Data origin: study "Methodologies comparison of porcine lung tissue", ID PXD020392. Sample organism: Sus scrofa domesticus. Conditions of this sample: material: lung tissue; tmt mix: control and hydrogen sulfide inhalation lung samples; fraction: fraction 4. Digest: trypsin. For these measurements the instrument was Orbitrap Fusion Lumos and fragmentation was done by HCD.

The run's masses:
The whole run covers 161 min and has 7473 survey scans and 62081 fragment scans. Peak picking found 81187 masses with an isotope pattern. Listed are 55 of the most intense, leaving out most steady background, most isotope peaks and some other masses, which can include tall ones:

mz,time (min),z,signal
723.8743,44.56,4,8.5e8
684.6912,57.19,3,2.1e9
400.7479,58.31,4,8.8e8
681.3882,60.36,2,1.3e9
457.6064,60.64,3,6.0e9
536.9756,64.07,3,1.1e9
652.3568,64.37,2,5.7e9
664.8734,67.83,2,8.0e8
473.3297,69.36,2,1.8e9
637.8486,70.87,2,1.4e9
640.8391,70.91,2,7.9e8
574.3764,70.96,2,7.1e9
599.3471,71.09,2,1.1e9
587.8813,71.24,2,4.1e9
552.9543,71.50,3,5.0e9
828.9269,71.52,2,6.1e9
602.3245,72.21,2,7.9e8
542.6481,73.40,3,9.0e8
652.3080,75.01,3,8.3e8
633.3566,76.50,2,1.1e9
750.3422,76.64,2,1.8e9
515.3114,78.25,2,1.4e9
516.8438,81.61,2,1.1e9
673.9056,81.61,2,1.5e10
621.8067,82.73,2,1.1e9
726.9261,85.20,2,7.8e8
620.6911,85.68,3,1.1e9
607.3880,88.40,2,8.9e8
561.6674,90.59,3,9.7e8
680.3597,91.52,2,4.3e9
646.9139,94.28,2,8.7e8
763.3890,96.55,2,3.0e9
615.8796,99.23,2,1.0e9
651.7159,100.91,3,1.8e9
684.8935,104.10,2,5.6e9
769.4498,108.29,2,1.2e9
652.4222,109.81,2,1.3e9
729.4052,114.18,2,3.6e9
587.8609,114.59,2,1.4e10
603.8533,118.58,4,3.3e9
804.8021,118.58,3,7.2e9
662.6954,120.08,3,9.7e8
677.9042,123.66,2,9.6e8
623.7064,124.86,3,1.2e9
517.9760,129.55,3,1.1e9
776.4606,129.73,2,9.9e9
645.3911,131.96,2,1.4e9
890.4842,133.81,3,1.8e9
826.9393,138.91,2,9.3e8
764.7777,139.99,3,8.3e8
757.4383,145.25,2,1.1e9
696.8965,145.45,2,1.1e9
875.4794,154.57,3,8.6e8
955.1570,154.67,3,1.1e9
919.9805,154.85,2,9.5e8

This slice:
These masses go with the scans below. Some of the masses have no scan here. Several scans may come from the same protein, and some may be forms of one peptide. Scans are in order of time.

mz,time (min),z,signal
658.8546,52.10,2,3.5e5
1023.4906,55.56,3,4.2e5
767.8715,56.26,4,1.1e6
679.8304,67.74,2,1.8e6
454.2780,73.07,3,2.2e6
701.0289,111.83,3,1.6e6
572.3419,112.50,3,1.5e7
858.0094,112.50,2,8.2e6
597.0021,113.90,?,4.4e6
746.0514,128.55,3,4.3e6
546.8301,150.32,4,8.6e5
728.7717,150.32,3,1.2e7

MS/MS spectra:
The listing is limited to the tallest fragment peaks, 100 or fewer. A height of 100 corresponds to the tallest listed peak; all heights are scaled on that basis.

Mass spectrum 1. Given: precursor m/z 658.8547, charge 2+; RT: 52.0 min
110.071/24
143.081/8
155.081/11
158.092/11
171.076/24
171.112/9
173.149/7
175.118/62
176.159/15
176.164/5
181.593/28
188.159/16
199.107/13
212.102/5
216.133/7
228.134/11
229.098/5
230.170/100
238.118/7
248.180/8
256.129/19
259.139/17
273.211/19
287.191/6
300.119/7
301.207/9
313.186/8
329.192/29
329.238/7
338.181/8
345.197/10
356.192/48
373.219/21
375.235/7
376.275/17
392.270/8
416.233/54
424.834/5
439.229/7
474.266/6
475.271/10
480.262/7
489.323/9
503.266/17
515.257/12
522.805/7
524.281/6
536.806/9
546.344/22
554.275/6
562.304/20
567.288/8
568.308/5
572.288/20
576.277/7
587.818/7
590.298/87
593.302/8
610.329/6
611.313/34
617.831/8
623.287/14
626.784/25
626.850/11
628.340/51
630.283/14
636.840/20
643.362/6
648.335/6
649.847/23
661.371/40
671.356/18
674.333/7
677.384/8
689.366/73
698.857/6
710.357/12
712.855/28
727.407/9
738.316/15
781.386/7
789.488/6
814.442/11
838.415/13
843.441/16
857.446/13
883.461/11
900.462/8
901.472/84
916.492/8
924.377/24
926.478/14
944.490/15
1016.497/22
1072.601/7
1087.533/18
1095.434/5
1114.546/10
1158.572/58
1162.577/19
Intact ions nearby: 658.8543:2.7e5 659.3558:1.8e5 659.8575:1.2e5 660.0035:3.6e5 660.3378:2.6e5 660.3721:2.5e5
Peptide: (tmt)-ADSSVPGTPTR
Probability correct: 0.99
Fragment assignments: {"internal-PG": 155.081, "y1-NH3": 158.092, "internal-TP-CO": 171.112, "y1": 175.118, "internal-TP": 199.107, "whole tag": 230.170, "internal-PGT-H2O": 238.118, "internal-PGT": 256.129, "y2-NH3": 259.139, "a1": 273.211, "b1": 301.207, "y3-NH3": 356.192, "y3": 373.219, "b2": 416.233, "y4": 474.266, "a3": 475.271, "b3": 503.266, "a4": 562.304, "b4-H2O": 572.288, "b4": 590.298, "y6-H2O": 610.329, "y6-NH3": 611.313, "y6": 628.340, "precursor-H2O²⁺": 649.847, "a5": 661.371, "b5-H2O": 671.356, "b5": 689.366, "y7": 727.407, "y8": 814.442, "b7": 843.441, "y9-H2O": 883.461, "y9": 901.472, "a8": 916.492, "b8-H2O": 926.478, "b8": 944.490, "y10": 1016.497}

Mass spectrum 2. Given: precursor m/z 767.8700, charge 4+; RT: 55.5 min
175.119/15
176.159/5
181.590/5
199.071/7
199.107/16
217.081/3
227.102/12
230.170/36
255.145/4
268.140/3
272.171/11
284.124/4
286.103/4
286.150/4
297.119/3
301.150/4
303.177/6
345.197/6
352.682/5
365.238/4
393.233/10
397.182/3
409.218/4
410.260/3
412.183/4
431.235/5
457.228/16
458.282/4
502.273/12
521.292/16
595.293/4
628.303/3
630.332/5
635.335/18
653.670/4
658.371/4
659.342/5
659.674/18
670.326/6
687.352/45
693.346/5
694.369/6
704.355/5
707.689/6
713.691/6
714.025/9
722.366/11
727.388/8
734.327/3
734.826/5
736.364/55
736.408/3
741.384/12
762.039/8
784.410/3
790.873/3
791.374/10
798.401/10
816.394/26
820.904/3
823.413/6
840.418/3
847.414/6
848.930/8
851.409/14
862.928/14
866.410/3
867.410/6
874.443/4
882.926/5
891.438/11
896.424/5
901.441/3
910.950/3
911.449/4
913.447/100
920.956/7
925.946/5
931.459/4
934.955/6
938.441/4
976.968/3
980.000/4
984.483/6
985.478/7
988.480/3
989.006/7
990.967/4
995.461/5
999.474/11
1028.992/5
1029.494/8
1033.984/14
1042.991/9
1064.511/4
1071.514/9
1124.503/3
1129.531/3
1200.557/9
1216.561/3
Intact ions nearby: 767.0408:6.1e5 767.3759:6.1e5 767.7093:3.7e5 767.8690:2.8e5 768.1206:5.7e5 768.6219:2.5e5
Peptide: (tmt)-YQNSESGEK(tmt)NEGSESAPEGQAQQR
Probability correct: 0.99
Fragment assignments: {"y1": 175.119, "internal-SE-H2O": 199.071, "internal-PE-CO": 199.107, "internal-SE": 217.081, "internal-PE": 227.102, "whole tag": 230.170, "internal-PEG": 284.124, "y2-NH3": 286.150, "y2": 303.177, "a1": 365.238, "b1": 393.233, "internal-PEGQ": 412.183, "y3": 431.235, "y8²⁺": 457.228, "y4": 502.273, "b2": 521.292, "y5": 630.332, "b3": 635.335, "internal-GEK(tmt)N": 658.371, "y6-NH3": 670.326, "y6": 687.352, "a4": 694.369, "b4-H2O": 704.355, "b4": 722.366, "b9²⁺": 741.384, "b10²⁺": 798.401, "y7": 816.394, "a5": 823.413, "b5": 851.409, "b11²⁺": 862.928, "b12-NH3²⁺": 882.926, "b12²⁺": 891.438, "y8-NH3": 896.424, "y8": 913.447, "b13-H2O²⁺": 925.946, "b13²⁺": 934.955, "b6": 938.441, "y9": 984.483, "y9+i": 985.478, "b14-NH3²⁺": 990.967, "b7": 995.461, "b14²⁺": 999.474, "y17-NH3²⁺": 1028.992, "y17-NH3²⁺+i": 1029.494, "b15-H2O²⁺": 1033.984, "b15²⁺": 1042.991, "y10": 1071.514, "b8": 1124.503, "y11": 1200.557}

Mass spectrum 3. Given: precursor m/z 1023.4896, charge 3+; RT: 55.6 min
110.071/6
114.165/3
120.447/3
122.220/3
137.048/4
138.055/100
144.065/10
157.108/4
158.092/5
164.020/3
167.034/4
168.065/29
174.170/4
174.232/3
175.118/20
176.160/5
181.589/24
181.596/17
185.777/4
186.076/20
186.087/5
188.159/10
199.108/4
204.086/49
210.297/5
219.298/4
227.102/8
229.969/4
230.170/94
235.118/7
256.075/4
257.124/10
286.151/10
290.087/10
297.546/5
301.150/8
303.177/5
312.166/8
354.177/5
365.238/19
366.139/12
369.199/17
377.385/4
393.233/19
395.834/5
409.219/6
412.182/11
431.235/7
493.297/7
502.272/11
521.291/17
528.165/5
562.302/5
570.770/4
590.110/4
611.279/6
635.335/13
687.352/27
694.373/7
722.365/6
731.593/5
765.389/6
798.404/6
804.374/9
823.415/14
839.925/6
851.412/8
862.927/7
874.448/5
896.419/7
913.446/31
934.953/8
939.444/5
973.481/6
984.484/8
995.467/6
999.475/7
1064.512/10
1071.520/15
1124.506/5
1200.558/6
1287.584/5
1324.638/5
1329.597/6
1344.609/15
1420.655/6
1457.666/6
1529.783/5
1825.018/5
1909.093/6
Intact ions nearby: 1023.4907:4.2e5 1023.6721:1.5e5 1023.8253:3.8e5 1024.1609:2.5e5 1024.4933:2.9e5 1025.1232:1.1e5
Same neutral mass as scan 2, in a different charge state and at about the same time. Shared peaks include scan 2's y2, y3, y4, y6, y8, y9, y10 and y11.
Peptide: (tmt)-YQNSESGEK(tmt)NEGSESAPEGQAQQR
Probability correct: 0.99
Fragment assignments: {"y1-H2O": 157.108, "y1-NH3": 158.092, "y1": 175.118, "whole tag": 230.170, "internal-GQA": 257.124, "y2-NH3": 286.151, "y2": 303.177, "a1": 365.238, "b1": 393.233, "internal-PEGQ": 412.182, "y3": 431.235, "a2": 493.297, "y4": 502.272, "b2": 521.291, "internal-PEGQAQ": 611.279, "b3": 635.335, "y6": 687.352, "a4": 694.373, "b4": 722.365, "b10²⁺": 798.404, "a5": 823.415, "b5": 851.412, "b11²⁺": 862.927, "y8-NH3": 896.419, "y8": 913.446, "b13²⁺": 934.953, "y9": 984.484, "b7": 995.467, "b14²⁺": 999.475, "y10": 1071.520, "b8": 1124.506, "y11": 1200.558, "y12": 1287.584, "y13": 1344.609}

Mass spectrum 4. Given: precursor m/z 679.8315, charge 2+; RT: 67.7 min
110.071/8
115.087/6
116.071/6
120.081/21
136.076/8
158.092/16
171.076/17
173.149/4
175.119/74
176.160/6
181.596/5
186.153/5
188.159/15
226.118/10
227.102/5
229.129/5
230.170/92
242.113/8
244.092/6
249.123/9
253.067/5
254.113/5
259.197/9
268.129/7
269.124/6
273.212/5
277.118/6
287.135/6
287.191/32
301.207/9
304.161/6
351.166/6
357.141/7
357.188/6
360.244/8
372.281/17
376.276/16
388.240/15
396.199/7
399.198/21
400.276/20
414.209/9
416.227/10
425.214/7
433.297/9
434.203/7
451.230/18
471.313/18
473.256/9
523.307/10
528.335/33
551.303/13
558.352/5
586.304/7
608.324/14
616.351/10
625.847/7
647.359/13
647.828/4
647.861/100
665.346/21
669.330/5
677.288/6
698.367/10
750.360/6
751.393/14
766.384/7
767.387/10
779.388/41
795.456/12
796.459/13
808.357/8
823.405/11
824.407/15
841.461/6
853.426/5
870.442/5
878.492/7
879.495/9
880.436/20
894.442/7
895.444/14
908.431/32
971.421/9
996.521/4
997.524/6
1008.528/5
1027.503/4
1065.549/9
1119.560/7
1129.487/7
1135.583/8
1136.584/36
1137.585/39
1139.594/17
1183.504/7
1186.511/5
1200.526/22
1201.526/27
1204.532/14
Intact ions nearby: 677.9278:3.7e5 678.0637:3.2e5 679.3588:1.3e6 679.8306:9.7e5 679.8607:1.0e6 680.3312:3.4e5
Peptide: (tmt)-GTYGGNEFER
Probability correct: 0.99
Fragment assignments: {"Imm-F": 120.081, "Imm-Y": 136.076, "y1-NH3": 158.092, "y1": 175.119, "whole tag": 230.170, "a1": 259.197, "y2-NH3": 287.135, "b1": 287.191, "y2": 304.161, "a2": 360.244, "b2": 388.240, "y3-NH3": 434.203, "y3": 451.230, "a3": 523.307, "b3": 551.303, "b4": 608.324, "b5": 665.346, "y5-NH3": 677.288, "a6": 751.393, "b6": 779.388, "y7": 808.357, "a7": 880.436, "b7": 908.431, "y8": 971.421}

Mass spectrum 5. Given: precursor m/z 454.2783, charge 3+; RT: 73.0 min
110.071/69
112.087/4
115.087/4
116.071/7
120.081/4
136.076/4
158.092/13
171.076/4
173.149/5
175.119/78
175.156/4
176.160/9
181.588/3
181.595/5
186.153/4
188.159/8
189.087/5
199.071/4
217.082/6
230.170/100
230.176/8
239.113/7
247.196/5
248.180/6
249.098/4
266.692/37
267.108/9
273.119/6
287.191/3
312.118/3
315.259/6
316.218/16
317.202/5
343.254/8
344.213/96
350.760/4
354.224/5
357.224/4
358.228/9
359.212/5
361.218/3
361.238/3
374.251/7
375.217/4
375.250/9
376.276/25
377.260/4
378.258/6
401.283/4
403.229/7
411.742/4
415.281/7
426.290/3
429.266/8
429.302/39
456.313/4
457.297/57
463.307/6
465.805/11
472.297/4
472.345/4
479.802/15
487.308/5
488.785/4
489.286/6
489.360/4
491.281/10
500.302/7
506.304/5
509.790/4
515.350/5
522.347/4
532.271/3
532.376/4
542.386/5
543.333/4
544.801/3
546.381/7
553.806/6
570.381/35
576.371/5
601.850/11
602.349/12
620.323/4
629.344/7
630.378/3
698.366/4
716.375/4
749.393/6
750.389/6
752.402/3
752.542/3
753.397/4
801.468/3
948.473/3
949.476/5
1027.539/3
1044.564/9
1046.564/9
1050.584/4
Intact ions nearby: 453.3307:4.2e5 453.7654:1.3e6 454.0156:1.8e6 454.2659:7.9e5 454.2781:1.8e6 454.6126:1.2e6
Peptide: (tmt)-IK(tmt)EELDR
Probability correct: 0.90
Fragment assignments: {"Imm-R-NH3": 112.087, "y1-NH3": 158.092, "y1": 175.119, "whole tag": 230.170, "y2-NH3": 273.119, "a1": 315.259, "b1": 343.254, "b2²⁺": 350.760, "y3": 403.229, "b3²⁺": 415.281, "b4²⁺": 479.802, "y6²⁺": 509.790, "y4": 532.271}

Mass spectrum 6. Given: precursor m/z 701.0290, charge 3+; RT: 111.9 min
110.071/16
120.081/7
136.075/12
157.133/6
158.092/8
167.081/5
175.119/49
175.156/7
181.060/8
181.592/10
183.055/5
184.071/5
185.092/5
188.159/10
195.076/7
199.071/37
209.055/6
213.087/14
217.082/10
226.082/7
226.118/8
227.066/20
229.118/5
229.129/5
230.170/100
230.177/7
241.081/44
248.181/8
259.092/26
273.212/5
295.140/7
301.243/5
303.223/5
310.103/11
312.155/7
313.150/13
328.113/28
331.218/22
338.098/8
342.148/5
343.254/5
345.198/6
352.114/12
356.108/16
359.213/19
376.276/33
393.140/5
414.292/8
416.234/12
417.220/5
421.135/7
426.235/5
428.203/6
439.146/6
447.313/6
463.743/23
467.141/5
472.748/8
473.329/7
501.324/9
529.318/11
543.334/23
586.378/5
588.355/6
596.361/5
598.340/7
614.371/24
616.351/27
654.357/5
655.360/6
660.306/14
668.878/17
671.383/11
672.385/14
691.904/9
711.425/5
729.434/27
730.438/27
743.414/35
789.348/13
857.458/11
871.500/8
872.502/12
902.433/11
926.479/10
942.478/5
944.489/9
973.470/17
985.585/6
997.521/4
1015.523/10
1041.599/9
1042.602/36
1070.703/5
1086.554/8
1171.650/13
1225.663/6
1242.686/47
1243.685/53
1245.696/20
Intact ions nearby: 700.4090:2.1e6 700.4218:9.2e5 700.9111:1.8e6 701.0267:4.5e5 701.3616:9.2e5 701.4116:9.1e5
Peptide: (tmt)-ALEAENSALALENENQR
Probability correct: 0.99
Fragment assignments: {"y1-NH3": 158.092, "y1": 175.119, "whole tag": 230.170, "a1": 273.212, "b2": 414.292, "y3": 417.220, "b3": 543.334, "a4": 586.378, "b4-H2O": 596.361, "b4": 614.371, "y5": 660.306, "b5": 743.414, "y6": 789.348, "b6": 857.458, "y7": 902.433, "b7-H2O": 926.479, "b7": 944.489, "y8": 973.470, "b8-H2O": 997.521, "b8": 1015.523, "y9": 1086.554}
Probably co-isolated: (tmt)-EGLSLPSQLAR (2+, m/z 700.41): b2 416.234, b3 529.318, b4 616.351, y6 671.383, b5 729.434, y8 871.500, y10 1041.599

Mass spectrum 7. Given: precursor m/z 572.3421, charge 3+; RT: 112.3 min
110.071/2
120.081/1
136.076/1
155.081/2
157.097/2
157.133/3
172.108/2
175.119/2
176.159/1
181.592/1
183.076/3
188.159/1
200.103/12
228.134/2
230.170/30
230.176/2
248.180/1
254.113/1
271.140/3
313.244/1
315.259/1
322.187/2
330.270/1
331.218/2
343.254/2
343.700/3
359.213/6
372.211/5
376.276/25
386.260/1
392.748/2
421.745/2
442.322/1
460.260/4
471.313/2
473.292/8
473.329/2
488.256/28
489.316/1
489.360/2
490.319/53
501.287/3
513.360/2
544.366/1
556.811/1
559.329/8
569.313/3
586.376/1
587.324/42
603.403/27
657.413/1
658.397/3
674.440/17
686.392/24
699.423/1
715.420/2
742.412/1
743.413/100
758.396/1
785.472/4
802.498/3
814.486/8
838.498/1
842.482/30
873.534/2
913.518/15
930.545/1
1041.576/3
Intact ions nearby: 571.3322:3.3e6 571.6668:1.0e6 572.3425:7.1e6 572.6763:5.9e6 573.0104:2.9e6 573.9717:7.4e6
Peptide: (tmt)-EEVVGVAQAINK(tmt)
Probability correct: 0.99
Fragment assignments: {"internal-VG": 157.097, "internal-AQ-CO": 172.108, "internal-AQ": 200.103, "internal-IN": 228.134, "whole tag": 230.170, "internal-AQA": 271.140, "a1": 331.218, "b1": 359.213, "y1": 376.276, "a2": 460.260, "y2-NH3": 473.292, "b2": 488.256, "y2": 490.319, "a3": 559.329, "b3-H2O": 569.313, "y3-NH3": 586.376, "b3": 587.324, "y3": 603.403, "y4-NH3": 657.413, "a4": 658.397, "y4": 674.440, "b4": 686.392, "a5": 715.420, "b5": 743.413, "y5-NH3": 785.472, "y5": 802.498, "a6": 814.486, "b6": 842.482, "y6": 873.534, "b7": 913.518, "b8": 1041.576}

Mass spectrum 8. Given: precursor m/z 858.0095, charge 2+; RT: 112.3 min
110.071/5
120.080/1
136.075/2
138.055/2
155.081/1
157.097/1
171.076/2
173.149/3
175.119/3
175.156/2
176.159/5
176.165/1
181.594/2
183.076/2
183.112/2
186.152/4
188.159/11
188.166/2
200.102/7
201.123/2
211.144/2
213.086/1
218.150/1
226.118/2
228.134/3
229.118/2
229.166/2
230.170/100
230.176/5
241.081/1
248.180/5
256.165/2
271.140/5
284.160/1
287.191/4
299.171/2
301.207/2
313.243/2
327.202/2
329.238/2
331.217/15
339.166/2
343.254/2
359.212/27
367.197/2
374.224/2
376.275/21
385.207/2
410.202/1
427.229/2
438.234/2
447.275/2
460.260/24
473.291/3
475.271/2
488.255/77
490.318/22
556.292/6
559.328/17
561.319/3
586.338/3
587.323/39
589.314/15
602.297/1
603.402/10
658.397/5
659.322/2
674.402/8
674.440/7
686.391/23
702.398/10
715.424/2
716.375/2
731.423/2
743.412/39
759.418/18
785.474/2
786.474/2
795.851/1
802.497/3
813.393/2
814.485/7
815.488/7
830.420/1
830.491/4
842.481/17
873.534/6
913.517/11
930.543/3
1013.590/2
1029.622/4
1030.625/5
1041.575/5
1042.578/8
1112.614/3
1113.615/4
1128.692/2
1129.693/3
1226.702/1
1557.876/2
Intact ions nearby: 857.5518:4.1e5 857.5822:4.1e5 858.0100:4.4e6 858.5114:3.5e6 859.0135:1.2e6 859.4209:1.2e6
Same neutral mass as scan 7, in a different charge state and at about the same time. Shared peaks include scan 7's b7, b8, y1, y2, y3, y4, y5 and y6.
Peptide: (tmt)-EEVVGVAQAINK(tmt)
Probability correct: 0.99
Fragment assignments: {"internal-VG": 157.097, "internal-AQ": 200.102, "internal-EV-CO": 201.123, "internal-IN": 228.134, "internal-EV": 229.118, "whole tag": 230.170, "internal-VVG": 256.165, "internal-AQA": 271.140, "internal-VAQ": 299.171, "internal-VGVA": 327.202, "a1": 331.217, "b1": 359.212, "y1": 376.275, "internal-EVVG": 385.207, "internal-QAIN": 427.229, "a2": 460.260, "y2-NH3": 473.291, "b2": 488.255, "y2": 490.318, "a3": 559.328, "b3": 587.323, "y3": 603.402, "a4": 658.397, "y4": 674.440, "b4": 686.391, "b5": 743.412, "y5-NH3": 785.474, "y5": 802.497, "a6": 814.485, "a6+i": 815.488, "b6": 842.481, "y6": 873.534, "b7": 913.517, "y8": 1029.622, "b8": 1041.575, "b9": 1112.614, "y9": 1128.692}

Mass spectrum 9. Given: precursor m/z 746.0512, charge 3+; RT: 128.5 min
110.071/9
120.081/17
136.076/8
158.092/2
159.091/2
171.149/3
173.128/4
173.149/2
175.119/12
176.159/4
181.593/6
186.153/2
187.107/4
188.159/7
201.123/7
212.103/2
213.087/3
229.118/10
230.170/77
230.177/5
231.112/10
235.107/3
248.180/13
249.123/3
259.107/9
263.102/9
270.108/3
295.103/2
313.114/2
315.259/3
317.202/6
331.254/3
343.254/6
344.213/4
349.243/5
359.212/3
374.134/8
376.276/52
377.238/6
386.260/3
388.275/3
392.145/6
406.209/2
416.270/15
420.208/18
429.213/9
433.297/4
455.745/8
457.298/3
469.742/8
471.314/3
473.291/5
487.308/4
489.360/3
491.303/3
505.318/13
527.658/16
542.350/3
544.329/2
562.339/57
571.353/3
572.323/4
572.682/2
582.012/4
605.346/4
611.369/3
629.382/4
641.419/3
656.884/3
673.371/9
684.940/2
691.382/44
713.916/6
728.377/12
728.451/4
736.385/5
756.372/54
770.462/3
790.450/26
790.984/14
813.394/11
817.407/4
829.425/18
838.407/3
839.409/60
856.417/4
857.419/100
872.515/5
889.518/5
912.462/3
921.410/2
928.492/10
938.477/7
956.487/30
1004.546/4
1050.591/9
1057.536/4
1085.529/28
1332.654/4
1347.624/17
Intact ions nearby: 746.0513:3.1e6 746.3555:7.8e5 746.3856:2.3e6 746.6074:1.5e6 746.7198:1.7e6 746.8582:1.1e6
Peptide: (tmt)-SVGD(-h2o)GETVEFDVVEGEK(tmt)
Probability correct: 0.65
Next best: (tmt)-SVGDGE(-h2o)TVEFDVVEGEK(tmt) (0.20)
The fragments leave the site open.
Fragment assignments under the best match: {"Imm-F": 120.081, "internal-TV-CO": 173.128, "internal-TV": 201.123, "internal-VE": 229.118, "whole tag": 230.170, "internal-FD-CO": 235.107, "internal-FD": 263.102, "b1": 317.202, "internal-EFD-H2O": 374.134, "y1": 376.276, "a2": 388.275, "internal-EFD": 392.145, "b2": 416.270, "b3": 473.291, "y2-H2O": 487.308, "y2": 505.318, "y3-H2O": 544.329, "y3": 562.339, "y4-H2O": 673.371, "y4": 691.382, "a6": 728.377, "b6": 756.372, "y5": 790.450, "a7": 829.425, "b7-H2O": 839.409, "b7": 857.419, "y6": 889.518, "a8": 928.492, "b8-H2O": 938.477, "b8": 956.487, "y7": 1004.546, "a9": 1057.536, "b9": 1085.529, "b11": 1347.624}

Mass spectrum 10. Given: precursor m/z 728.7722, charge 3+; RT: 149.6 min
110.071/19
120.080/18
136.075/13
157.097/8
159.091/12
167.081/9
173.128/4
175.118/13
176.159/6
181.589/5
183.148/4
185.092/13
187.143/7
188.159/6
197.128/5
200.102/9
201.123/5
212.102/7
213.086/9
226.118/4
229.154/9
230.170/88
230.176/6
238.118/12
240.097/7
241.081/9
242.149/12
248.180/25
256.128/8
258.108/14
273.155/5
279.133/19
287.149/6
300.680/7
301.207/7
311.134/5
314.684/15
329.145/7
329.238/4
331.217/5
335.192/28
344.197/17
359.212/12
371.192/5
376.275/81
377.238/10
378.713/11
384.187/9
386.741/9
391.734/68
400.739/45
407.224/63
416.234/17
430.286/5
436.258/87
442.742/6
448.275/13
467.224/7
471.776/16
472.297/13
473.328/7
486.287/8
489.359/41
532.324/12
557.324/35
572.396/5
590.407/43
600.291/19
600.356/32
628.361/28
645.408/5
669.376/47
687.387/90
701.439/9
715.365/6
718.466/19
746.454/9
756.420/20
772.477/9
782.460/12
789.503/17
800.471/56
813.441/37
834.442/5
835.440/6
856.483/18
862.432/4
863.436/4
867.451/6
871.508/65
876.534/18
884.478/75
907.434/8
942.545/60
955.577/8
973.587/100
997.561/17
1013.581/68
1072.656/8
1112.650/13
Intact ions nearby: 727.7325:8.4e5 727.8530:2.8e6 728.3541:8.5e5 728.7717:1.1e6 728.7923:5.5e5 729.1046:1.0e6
Peptide: (tmt)-ELQSLAAAVVPSAQTLK(tmt)
Probability correct: 0.99
Fragment assignments: {"internal-PS-CO": 157.097, "internal-PS-H2O": 167.081, "internal-SL-CO": 173.128, "internal-PS": 185.092, "internal-VP": 197.128, "internal-AQ": 200.102, "internal-SL": 201.123, "whole tag": 230.170, "internal-PSA-H2O": 238.118, "internal-LQ": 242.149, "internal-PSA": 256.128, "a1": 331.217, "b1": 359.212, "y1": 376.275, "internal-PSAQ": 384.187, "y5-NH3²⁺": 386.741, "b2": 472.297, "y2": 489.359, "y3-H2O": 572.396, "y3": 590.407, "b3": 600.356, "b4-H2O": 669.376, "b4": 687.387, "y4-NH3": 701.439, "y4": 718.466, "y5-NH3": 772.477, "b5-H2O": 782.460, "y5": 789.503, "b5": 800.471, "b6": 871.508, "y6": 876.534, "b7": 942.545, "y7-H2O": 955.577, "y7": 973.587, "b8": 1013.581, "y8": 1072.656, "b9": 1112.650}

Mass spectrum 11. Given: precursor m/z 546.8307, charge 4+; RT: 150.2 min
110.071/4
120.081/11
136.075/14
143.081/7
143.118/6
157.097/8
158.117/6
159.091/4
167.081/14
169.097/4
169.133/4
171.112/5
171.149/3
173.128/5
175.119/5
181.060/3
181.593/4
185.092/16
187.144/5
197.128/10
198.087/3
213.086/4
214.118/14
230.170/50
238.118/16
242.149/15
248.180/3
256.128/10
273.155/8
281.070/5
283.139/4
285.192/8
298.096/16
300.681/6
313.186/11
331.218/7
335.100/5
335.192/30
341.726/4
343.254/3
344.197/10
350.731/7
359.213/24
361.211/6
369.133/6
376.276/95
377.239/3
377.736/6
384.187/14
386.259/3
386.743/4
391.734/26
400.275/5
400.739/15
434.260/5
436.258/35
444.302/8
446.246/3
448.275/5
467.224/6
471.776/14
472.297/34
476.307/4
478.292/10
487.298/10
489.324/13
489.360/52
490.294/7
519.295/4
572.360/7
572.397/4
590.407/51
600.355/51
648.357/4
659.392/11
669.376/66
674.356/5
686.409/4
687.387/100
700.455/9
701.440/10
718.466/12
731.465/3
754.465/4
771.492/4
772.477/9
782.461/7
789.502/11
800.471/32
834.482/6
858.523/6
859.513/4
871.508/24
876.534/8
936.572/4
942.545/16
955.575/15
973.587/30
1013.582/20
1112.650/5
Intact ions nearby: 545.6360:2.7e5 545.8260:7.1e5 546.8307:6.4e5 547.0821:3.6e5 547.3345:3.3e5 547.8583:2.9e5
Same neutral mass as scan 10, in a different charge state. The peaks in common include scan 10's b9, y1, y2, y3, y4, y5, y6 and y7.
Peptide: (tmt)-ELQSLAAAVVPSAQTLK(tmt)
Probability correct: 0.99
Fragment assignments: {"internal-AA": 143.081, "internal-AV-CO": 143.118, "internal-PS-CO": 157.097, "internal-PS-H2O": 167.081, "internal-VP-CO": 169.133, "internal-AV": 171.112, "internal-PS": 185.092, "internal-VP": 197.128, "internal-AAA": 214.118, "whole tag": 230.170, "internal-PSA-H2O": 238.118, "internal-LQ": 242.149, "internal-PSA": 256.128, "internal-AAAV": 313.186, "a1": 331.218, "y4-H2O²⁺": 350.731, "b1": 359.213, "y1": 376.276, "internal-PSAQ": 384.187, "y5-NH3²⁺": 386.743, "a2": 444.302, "b2": 472.297, "y7-H2O²⁺": 478.292, "y7²⁺": 487.298, "y2": 489.360, "a3": 572.360, "y3-H2O": 572.397, "y3": 590.407, "b3": 600.355, "a4": 659.392, "b4-H2O": 669.376, "b4": 687.387, "y4-H2O": 700.455, "y4-NH3": 701.440, "y4": 718.466, "y5-H2O": 771.492, "y5-NH3": 772.477, "b5-H2O": 782.461, "y5": 789.502, "b5": 800.471, "y6-H2O": 858.523, "y6-NH3": 859.513, "b6": 871.508, "y6": 876.534, "b7": 942.545, "y7-H2O": 955.575, "y7": 973.587, "b8": 1013.582, "b9": 1112.650}

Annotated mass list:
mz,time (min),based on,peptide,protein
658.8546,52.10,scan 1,(tmt)-ADSSVPGTPTR,Phosphodiesterase (A0A480M202)
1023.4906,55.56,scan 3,(tmt)-YQNSESGEK(tmt)NEGSESAPEGQAQQR,YBX1
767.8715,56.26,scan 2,(tmt)-YQNSESGEK(tmt)NEGSESAPEGQAQQR,YBX1
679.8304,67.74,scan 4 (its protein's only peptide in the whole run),(tmt)-GTYGGNEFER,ZFP2 (rests on one peptide)
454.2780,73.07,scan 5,(tmt)-IK(tmt)EELDR,DNMT1
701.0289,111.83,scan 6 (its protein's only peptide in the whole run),(tmt)-ALEAENSALALENENQR,Nck-associated protein 5 C-terminal domain-containing protein (A0A4X1ST60) (rests on one peptide)
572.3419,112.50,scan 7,(tmt)-EEVVGVAQAINK(tmt),Phosphodiesterase (A0A480M202)
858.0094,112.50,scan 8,(tmt)-EEVVGVAQAINK(tmt),Phosphodiesterase (A0A480M202)
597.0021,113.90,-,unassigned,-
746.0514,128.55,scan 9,(tmt)-SVGD(-h2o)GETVEFDVVEGEK(tmt) (site uncertain),YBX1
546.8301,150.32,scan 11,(tmt)-ELQSLAAAVVPSAQTLK(tmt),Phosphodiesterase (A0A480M202)
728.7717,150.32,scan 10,(tmt)-ELQSLAAAVVPSAQTLK(tmt),Phosphodiesterase (A0A480M202)

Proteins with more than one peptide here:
- Scans 1, 7, 8, 10 and 11: 3 peptides of Phosphodiesterase (A0A480M202). These scans cover residues 79-89, 266-277 and 529-545 of its 865 residues.
- Scans 2, 3 and 9: 2 peptides of Y-box binding protein 1 (YBX1, A0A8D1VRH0). These scans cover residues 197-213 and 257-280 of its 419 residues.